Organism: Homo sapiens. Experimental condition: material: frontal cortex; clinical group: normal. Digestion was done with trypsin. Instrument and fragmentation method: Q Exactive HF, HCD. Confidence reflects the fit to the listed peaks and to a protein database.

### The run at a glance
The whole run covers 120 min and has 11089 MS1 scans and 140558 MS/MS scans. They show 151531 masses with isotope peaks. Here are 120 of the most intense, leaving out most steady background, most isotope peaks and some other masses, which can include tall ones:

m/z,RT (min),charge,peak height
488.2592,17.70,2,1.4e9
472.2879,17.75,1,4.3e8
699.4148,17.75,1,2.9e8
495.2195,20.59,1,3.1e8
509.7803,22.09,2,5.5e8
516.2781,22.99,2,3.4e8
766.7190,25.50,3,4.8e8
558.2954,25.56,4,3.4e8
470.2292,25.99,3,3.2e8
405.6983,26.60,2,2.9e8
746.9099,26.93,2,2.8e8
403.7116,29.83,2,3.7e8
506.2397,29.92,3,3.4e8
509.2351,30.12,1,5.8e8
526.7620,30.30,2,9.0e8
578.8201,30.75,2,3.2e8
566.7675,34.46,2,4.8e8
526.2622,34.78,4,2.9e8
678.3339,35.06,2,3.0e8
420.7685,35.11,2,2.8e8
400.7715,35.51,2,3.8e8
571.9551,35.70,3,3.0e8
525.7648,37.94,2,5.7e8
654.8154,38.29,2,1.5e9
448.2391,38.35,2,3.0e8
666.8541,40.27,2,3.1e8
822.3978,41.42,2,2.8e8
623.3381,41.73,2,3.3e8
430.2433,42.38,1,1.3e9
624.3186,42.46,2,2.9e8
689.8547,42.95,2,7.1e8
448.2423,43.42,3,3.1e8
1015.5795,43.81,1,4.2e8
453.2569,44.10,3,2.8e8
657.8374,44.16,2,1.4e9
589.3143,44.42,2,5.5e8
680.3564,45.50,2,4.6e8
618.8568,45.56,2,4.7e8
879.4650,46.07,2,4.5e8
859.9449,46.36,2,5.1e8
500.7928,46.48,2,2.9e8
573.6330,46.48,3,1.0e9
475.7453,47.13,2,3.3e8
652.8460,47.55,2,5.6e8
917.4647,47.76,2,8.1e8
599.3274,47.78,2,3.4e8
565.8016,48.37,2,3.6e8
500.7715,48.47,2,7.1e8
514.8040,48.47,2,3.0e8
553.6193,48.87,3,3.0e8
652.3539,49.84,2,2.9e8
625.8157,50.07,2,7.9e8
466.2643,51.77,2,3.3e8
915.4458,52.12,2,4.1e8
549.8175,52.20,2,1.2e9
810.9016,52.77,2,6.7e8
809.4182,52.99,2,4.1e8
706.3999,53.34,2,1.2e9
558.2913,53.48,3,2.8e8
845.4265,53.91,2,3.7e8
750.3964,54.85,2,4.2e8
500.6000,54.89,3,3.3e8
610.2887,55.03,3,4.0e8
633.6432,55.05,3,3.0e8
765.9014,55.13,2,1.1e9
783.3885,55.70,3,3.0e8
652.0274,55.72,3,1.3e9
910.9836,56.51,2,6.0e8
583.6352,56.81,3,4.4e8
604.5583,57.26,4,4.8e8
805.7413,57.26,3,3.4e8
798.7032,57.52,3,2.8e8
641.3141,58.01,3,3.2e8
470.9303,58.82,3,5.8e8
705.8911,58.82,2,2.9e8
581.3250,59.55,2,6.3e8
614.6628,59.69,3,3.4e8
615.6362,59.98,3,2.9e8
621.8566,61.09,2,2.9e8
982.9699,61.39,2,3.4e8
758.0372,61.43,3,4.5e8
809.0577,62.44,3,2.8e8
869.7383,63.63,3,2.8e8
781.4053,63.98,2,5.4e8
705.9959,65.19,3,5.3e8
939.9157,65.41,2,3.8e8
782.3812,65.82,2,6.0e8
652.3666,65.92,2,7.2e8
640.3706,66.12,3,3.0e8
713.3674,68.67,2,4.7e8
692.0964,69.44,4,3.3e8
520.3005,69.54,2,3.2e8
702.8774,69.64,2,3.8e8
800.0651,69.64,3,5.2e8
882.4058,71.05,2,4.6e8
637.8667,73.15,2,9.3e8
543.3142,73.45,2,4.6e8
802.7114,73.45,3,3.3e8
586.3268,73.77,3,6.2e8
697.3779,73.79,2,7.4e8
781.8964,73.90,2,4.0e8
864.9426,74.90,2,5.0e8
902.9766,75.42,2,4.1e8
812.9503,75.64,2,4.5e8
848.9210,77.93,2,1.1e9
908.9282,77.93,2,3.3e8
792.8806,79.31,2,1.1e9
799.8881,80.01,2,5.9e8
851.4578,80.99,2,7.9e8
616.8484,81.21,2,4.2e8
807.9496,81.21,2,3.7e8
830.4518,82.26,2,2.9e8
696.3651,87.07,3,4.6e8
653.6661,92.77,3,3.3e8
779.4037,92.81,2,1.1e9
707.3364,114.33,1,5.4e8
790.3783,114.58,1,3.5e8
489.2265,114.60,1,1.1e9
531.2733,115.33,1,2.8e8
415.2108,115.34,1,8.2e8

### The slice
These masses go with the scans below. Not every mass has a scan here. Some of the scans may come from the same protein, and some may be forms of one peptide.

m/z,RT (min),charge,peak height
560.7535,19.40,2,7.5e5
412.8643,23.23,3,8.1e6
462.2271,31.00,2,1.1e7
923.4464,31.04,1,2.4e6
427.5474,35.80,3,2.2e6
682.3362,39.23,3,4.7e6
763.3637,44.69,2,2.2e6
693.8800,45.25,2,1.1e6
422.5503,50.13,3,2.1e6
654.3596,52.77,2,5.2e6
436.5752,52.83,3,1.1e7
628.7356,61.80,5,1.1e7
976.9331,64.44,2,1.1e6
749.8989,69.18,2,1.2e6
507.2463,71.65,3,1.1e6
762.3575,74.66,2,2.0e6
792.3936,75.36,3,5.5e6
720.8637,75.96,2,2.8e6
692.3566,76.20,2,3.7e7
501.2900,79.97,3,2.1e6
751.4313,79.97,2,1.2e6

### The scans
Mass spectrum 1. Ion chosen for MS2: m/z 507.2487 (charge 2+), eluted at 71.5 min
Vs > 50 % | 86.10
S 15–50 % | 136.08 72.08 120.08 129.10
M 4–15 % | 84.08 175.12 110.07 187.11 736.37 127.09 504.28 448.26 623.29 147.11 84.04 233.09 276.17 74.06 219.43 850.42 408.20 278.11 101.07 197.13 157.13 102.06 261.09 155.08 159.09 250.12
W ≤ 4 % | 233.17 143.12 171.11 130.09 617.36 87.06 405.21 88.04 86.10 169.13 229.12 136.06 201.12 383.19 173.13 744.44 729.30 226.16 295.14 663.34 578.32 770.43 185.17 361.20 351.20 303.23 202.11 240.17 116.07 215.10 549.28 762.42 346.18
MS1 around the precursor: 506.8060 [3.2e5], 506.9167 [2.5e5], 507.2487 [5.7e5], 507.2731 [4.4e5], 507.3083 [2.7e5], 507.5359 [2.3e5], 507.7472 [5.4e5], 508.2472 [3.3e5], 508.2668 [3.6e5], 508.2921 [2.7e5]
Hits:
1. YNLDFWR (0.60)
Ion assignments: 86.10 (imm(L/I)), 136.08 (imm(Y)), 120.08 (imm(F)), 175.12 (y1), 736.37 (y5), 623.29 (y4), 850.42 (y6), 278.11 (b2), 261.09 (b2-17), 159.09 (imm(W)), 250.12 (a2), 87.06 (imm(N)), 88.04 (imm(D)), 229.12 (internal LD), 201.12 (internal LD-28), 361.20 (y2)

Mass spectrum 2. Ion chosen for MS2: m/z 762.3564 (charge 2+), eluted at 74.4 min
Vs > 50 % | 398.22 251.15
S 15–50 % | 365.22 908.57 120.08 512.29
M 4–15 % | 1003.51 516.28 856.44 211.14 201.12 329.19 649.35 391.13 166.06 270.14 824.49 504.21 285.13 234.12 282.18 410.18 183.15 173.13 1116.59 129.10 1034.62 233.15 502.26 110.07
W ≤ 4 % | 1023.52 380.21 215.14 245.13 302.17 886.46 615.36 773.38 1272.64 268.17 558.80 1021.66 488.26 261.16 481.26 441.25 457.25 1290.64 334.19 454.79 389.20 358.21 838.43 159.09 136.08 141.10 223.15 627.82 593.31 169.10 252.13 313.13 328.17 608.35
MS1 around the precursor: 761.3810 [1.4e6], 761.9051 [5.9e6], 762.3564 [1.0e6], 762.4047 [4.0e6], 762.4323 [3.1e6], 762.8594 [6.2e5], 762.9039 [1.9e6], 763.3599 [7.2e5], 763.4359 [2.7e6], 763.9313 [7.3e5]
Hits:
1. PGWC(cam)HLTVEDGPR (0.60)
Ion assignments: 329.19 (y3), 110.07 (imm(H)), 1023.52 (y9), 886.46 (y8), 773.38 (y7), 159.09 (imm(W))

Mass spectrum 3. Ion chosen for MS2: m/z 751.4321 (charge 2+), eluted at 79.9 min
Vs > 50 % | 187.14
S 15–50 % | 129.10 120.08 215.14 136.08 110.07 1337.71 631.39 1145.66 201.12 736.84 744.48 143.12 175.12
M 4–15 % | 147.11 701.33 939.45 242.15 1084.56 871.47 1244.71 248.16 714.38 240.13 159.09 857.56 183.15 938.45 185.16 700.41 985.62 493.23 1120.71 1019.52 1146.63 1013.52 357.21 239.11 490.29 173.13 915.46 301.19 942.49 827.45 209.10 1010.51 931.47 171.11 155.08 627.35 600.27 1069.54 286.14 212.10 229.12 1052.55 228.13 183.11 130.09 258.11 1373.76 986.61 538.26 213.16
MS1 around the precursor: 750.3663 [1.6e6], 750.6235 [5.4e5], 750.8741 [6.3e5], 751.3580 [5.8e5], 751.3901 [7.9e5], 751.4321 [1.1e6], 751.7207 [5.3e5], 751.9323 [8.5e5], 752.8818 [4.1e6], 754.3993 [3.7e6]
Hits:
1. KEVC(cam)QLLPFLVR (0.99)
Ion assignments: 120.08 (imm(F)), 631.39 (y5), 1145.66 (y9), 744.48 (y6), 175.12 (y1), 871.47 (b7), 1244.71 (y10), 240.13 (b2-18), 857.56 (y7), 985.62 (y8), 357.21 (b3), 1373.76 (y11)

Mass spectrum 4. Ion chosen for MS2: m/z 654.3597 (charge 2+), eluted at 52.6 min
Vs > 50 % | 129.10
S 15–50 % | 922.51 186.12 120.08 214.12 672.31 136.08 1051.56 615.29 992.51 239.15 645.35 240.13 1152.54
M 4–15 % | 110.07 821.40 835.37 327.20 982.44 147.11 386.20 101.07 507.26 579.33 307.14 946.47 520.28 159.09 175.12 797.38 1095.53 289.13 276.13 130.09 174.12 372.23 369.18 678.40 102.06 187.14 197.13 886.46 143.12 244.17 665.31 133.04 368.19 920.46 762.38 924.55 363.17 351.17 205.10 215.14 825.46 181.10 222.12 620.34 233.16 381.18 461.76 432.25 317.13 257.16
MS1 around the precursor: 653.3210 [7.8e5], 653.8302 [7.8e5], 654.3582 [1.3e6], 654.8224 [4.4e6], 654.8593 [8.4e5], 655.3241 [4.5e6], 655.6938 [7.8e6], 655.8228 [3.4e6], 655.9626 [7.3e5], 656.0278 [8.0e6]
Hits:
1. QKEPFVFASVR (0.99)
Ion assignments: 922.51 (y8), 120.08 (imm(F)), 1051.56 (y9), 239.15 (b2-18), 645.35 (precursor-18(2+)), 240.13 (b2-17), 386.20 (b3), 101.07 (a1), 579.33 (y5), 175.12 (y1), 369.18 (b3-17), 678.40 (y6), 102.06 (imm(E)), 368.19 (b3-18), 825.46 (y7), 461.76 (y8(2+)), 432.25 (y4), 257.16 (b2)

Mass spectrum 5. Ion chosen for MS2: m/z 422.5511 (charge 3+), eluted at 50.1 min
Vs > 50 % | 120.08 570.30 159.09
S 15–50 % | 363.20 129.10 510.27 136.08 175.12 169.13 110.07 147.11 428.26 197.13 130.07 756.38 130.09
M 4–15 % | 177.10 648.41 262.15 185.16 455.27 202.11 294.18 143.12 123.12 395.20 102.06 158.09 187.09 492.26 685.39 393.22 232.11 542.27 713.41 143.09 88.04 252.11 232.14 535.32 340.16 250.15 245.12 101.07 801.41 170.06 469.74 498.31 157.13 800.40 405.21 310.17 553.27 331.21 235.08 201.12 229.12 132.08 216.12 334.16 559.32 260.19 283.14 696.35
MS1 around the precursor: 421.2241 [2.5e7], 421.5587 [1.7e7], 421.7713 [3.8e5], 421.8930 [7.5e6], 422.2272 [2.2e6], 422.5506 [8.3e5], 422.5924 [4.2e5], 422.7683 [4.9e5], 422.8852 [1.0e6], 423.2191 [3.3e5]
Hits:
1. RLAGGDWFTSR (0.99)
Ion assignments: 120.08 (imm(F)), 570.30 (b6), 159.09 (imm(W)), 363.20 (y3), 510.27 (y4), 175.12 (y1), 756.38 (b7), 262.15 (y2), 455.27 (b5), 158.09 (y1-17), 492.26 (y4-18), 88.04 (imm(D)), 340.16 (y5-17(2+)), 245.12 (y2-17), 553.27 (b6-17), 334.16 (internal WF), 696.35 (y5)

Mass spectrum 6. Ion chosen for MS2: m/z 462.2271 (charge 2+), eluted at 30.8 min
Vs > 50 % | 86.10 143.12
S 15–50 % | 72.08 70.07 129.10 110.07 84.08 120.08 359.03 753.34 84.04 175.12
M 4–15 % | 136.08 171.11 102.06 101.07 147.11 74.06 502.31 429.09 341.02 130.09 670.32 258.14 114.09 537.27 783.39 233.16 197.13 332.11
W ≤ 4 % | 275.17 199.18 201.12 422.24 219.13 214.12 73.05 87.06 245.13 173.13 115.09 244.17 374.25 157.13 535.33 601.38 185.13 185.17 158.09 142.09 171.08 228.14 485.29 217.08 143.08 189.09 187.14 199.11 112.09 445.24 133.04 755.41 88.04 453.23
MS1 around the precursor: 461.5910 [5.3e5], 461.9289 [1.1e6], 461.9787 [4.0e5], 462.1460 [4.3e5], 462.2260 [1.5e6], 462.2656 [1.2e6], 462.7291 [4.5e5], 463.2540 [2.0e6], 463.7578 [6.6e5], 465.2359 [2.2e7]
Hits:
1. GLSEDFQK (0.99)
Ion assignments: 86.10 (imm(L/I)), 143.12 (a2), 129.10 (y1-18), 84.08 (imm(K-17)), 120.08 (imm(F)), 753.34 (y6), 84.04 (imm(E-18)), 171.11 (b2), 102.06 (imm(E)), 101.07 (imm(Q)), 147.11 (y1), 130.09 (y1-17), 258.14 (b3), 537.27 (y4), 332.11 (internal SED), 275.17 (y2), 422.24 (y3), 88.04 (imm(D))

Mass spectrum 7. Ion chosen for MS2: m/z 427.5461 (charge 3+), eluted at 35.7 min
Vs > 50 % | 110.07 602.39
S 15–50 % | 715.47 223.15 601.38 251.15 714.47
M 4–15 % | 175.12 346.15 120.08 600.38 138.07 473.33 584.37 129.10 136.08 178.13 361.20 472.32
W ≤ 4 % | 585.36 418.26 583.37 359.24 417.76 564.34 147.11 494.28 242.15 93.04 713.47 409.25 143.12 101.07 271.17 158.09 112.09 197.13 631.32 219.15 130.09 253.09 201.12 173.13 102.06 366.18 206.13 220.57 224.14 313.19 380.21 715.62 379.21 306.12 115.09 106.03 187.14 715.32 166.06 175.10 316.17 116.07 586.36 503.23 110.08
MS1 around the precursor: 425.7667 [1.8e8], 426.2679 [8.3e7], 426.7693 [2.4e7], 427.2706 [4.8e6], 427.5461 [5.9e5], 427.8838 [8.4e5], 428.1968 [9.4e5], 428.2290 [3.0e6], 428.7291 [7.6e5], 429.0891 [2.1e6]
Hits:
1. HDLHFHFTAR (0.98)
Ion assignments: 110.07 (imm(H)), 175.12 (y1), 120.08 (imm(F)), 494.28 (y4), 158.09 (y1-17), 112.09 (imm(R-17)), 631.32 (y5), 253.09 (b2), 366.18 (b3), 316.17 (y5(2+)), 503.23 (b4)

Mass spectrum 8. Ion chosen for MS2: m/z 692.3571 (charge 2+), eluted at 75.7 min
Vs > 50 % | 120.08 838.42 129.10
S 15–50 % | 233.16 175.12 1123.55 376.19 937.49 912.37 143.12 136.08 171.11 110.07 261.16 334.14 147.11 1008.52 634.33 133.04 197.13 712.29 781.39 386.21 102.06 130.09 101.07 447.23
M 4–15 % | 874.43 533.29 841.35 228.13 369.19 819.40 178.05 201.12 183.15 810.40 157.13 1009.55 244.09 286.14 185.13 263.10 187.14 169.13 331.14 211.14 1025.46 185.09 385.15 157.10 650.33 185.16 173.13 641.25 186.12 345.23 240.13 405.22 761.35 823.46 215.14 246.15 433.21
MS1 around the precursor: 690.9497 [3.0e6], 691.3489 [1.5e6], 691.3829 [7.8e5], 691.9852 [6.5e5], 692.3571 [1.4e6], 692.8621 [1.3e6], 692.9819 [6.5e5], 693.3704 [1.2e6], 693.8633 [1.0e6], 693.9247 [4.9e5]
Hits:
1. IFDAVGFTFPNR (0.99)
Ion assignments: 120.08 (imm(F)), 838.42 (y7), 129.10 (internal VG-28), 233.16 (a2), 175.12 (y1), 1123.55 (y10), 376.19 (b3), 937.49 (y8), 143.12 (internal AV-28), 171.11 (internal AV), 261.16 (b2), 334.14 (internal FDA), 1008.52 (y9), 634.33 (y5), 781.39 (y6), 386.21 (y3), 447.23 (b4), 533.29 (y4), 228.13 (internal AVG), 369.19 (y3-17), 286.14 (internal DAV), 263.10 (internal FD), 157.10 (internal VG), 405.22 (internal VGFT), 433.21 (internal FDAV)

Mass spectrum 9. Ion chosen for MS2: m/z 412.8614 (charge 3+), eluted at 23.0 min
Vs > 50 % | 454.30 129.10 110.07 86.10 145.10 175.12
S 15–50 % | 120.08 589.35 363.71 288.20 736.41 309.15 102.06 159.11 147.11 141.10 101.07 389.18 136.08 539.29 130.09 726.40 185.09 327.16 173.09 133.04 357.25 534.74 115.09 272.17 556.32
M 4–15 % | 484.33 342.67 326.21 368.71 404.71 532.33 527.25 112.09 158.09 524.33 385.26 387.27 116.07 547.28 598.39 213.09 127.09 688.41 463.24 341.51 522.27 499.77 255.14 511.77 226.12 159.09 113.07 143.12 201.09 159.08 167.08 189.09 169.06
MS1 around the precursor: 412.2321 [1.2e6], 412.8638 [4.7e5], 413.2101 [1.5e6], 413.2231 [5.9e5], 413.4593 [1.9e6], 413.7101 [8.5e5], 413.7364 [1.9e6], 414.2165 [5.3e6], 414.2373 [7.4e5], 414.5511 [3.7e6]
Hits:
1. APDGC(cam)PDHVLR (0.90)
Ion assignments: 110.07 (imm(H)), 86.10 (imm(L/I)), 175.12 (y1), 288.20 (y2), 736.41 (y6), 141.10 (a2), 389.18 (y10(3+)), 133.04 (imm(C(cam))), 534.74 (y9(2+)), 368.71 (y6(2+)), 112.09 (imm(R-17)), 158.09 (y1-17), 524.33 (y4), 387.27 (y3)

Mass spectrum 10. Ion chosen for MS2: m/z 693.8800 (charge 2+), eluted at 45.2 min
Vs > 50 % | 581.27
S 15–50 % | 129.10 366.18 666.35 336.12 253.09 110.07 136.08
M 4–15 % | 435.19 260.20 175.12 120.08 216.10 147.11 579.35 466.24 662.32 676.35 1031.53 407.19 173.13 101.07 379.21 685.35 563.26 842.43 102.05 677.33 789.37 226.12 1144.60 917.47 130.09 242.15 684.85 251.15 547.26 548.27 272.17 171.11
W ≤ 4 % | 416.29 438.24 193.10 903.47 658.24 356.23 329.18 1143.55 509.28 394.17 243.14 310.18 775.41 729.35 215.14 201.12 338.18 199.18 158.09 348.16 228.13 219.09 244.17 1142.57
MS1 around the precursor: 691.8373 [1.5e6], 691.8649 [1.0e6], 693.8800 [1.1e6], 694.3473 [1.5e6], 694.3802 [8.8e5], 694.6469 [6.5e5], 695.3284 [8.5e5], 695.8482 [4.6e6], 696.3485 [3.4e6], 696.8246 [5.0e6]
Hits:
1. NKLQQLPADFGR (0.90)
Ion assignments: 175.12 (y1), 120.08 (imm(F)), 662.32 (y6), 1031.53 (y9), 101.07 (imm(Q)), 379.21 (y3), 226.12 (b2-17), 1144.60 (y10), 547.26 (y5-18), 903.47 (y8), 356.23 (b3), 243.14 (b2), 775.41 (y7), 158.09 (y1-17)

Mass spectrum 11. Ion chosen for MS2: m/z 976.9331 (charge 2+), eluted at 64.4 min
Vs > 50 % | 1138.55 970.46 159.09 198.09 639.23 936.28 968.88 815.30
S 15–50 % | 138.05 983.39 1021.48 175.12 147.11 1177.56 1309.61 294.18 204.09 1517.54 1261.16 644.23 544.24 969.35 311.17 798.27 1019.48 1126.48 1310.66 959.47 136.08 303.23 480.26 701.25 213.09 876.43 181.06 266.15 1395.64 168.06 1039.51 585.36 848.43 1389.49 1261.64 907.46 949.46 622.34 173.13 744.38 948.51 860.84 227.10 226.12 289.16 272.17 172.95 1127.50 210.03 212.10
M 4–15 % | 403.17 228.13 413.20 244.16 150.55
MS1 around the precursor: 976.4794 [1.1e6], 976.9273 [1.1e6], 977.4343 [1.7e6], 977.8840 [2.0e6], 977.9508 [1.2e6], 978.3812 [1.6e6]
Hits:
1. C(cam)Q(-nh3)DKEGNPAPEYTWFK (0.70)
Ion assignments: 1138.55 (y9), 970.46 (y7), 159.09 (imm(W)), 815.30 (b7), 983.39 (b9), 147.11 (y1), 1309.61 (y11), 294.18 (y2), 644.23 (b5), 798.27 (b7-17), 136.08 (imm(Y)), 480.26 (y3), 701.25 (b6), 266.15 (internal PAP), 744.38 (y5)

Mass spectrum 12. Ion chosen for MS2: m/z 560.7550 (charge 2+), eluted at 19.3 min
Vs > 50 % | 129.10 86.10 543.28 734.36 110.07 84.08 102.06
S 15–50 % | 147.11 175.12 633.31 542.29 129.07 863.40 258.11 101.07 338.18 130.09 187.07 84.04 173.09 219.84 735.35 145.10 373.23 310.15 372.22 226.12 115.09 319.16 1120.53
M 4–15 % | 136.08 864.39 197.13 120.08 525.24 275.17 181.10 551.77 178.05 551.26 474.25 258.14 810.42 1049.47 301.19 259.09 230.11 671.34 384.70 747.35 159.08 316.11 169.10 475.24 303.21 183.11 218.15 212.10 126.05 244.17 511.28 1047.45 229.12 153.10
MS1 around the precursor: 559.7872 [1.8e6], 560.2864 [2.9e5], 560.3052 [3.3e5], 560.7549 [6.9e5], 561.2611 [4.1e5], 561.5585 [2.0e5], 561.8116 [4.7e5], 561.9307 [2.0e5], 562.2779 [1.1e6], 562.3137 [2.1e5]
Hits:
1. AGEETASHYR (0.99)
Ion assignments: 734.36 (y6), 110.07 (imm(H)), 102.06 (imm(E)), 175.12 (y1), 633.31 (y5), 129.07 (b2), 863.40 (y7), 258.11 (b3), 101.07 (a2), 338.18 (y2), 84.04 (imm(E-18)), 136.08 (imm(Y)), 525.24 (y9(2+)), 230.11 (a3), 316.11 (internal GEE), 475.24 (y3)

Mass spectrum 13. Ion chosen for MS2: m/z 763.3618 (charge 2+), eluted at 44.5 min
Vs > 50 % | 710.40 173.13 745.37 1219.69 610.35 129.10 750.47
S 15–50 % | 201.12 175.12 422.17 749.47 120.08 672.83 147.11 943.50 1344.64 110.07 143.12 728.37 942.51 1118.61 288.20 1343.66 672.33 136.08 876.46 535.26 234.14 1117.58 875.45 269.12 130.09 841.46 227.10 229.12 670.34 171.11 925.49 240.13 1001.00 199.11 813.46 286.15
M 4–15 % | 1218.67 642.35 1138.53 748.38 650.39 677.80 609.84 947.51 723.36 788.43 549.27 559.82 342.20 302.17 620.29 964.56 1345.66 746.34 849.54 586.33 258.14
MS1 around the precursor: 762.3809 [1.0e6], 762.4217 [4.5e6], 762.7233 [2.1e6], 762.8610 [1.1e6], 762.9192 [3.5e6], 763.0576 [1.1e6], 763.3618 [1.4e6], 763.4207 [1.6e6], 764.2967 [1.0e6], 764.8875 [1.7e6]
Hits:
1. GLSEDFQKAEDASK isolated at M+1 (0.90)
Ion assignments: 129.10 (y1-18), 120.08 (imm(F)), 147.11 (y1), 143.12 (a2), 234.14 (y2), 130.09 (y1-17), 171.11 (b2), 240.13 (b3-18), 1138.53 (y10), 748.38 (y7), 677.80 (y12(2+)), 620.29 (y6), 258.14 (b3)

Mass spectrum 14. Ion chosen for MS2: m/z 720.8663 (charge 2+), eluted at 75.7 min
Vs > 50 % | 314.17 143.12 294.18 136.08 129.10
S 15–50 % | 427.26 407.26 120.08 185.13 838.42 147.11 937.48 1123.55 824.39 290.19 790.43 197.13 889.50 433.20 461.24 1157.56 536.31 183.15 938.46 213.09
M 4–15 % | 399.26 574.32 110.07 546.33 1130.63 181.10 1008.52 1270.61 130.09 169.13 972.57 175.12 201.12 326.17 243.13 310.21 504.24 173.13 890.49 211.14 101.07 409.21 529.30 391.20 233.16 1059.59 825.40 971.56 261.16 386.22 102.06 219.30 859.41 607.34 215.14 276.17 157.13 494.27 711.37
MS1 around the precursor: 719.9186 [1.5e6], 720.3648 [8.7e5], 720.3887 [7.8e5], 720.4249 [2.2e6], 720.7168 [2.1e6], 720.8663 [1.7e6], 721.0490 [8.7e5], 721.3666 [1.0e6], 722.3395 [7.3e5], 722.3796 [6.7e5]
Relative to scan 8, this peptide measures about 57.02 Da heavier. The peaks in common include scan 8's y1, y3, y7, y8, y9 and y10. Shifted by that mass: scan 8's b3 to 433.20, b4 to 504.24.
Hits:
1. (cam)-IFDAVGFTFPNR (0.85)
Ion assignments: 143.12 (a1), 120.08 (imm(F)), 838.42 (y7), 937.48 (y8), 1123.55 (y10), 290.19 (a2), 433.20 (b3), 1008.52 (y9), 1270.61 (y11), 175.12 (y1), 504.24 (b4), 391.20 (y6(2+)), 386.22 (y3)

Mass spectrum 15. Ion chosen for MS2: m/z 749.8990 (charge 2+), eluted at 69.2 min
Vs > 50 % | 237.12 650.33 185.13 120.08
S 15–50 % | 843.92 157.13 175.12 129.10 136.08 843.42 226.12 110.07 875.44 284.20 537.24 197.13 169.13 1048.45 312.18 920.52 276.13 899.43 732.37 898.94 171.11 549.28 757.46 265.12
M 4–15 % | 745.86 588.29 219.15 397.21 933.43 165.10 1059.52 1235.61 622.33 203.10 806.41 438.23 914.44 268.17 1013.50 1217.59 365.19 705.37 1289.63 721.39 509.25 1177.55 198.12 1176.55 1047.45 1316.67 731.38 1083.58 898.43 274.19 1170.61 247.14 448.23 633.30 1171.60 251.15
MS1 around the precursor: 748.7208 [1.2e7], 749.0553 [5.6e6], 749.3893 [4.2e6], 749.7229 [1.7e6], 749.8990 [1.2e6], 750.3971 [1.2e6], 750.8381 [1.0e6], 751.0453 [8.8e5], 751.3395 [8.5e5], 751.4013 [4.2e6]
Hits:
1. LGASSYYSLLTAPR (0.85)
Ion assignments: 175.12 (y1), 136.08 (imm(Y)), 920.52 (y8), 171.11 (b2), 757.46 (y7), 1083.58 (y9), 1170.61 (y10)

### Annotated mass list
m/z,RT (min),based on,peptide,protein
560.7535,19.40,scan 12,AGEETASHYR,NCDN
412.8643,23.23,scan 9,APDGC(cam)PDHVLR,NCDN
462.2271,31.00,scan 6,GLSEDFQK,NCDN
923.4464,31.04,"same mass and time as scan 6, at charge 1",GLSEDFQK,NCDN
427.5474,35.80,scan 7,HDLHFHFTAR,CNTNAP1
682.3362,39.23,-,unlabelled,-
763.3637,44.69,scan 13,GLSEDFQKAEDASK isolated at M+1,NCDN
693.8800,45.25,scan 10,NKLQQLPADFGR,LRRC59
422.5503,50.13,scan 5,RLAGGDWFTSR,PPP2R1A
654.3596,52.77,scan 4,QKEPFVFASVR,NCDN
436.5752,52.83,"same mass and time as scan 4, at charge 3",QKEPFVFASVR,NCDN
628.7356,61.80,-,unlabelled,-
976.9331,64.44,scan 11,C(cam)Q(-nh3)DKEGNPAPEYTWFK (uncertain),"JAM2, if the peptide is right"
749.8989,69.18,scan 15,LGASSYYSLLTAPR,CNTNAP1
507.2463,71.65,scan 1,YNLDFWR (uncertain),"GFUS, if the peptide is right"
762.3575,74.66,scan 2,PGWC(cam)HLTVEDGPR (uncertain),"NCDN, if the peptide is right"
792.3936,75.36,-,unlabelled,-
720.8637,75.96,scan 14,(cam)-IFDAVGFTFPNR,NCDN
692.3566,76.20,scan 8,IFDAVGFTFPNR,NCDN
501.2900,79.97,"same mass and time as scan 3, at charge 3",KEVC(cam)QLLPFLVR,NCDN
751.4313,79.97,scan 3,KEVC(cam)QLLPFLVR,NCDN

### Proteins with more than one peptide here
- Scans 3, 4, 6, 8, 9, 12, 13 and 14: 7 peptides of Neurochondrin (NCDN, Q9UBB6). These scans cover residues 76-87, 94-104, 224-237, 387-397, 412-423 and 709-718 of its 729 residues. Scan 2 may belong here too.
- Scans 7 and 15: 2 peptides of Contactin-associated protein 1 (CNTNAP1, P78357). These scans cover residues 38-51 and 135-144 of its 1384 residues.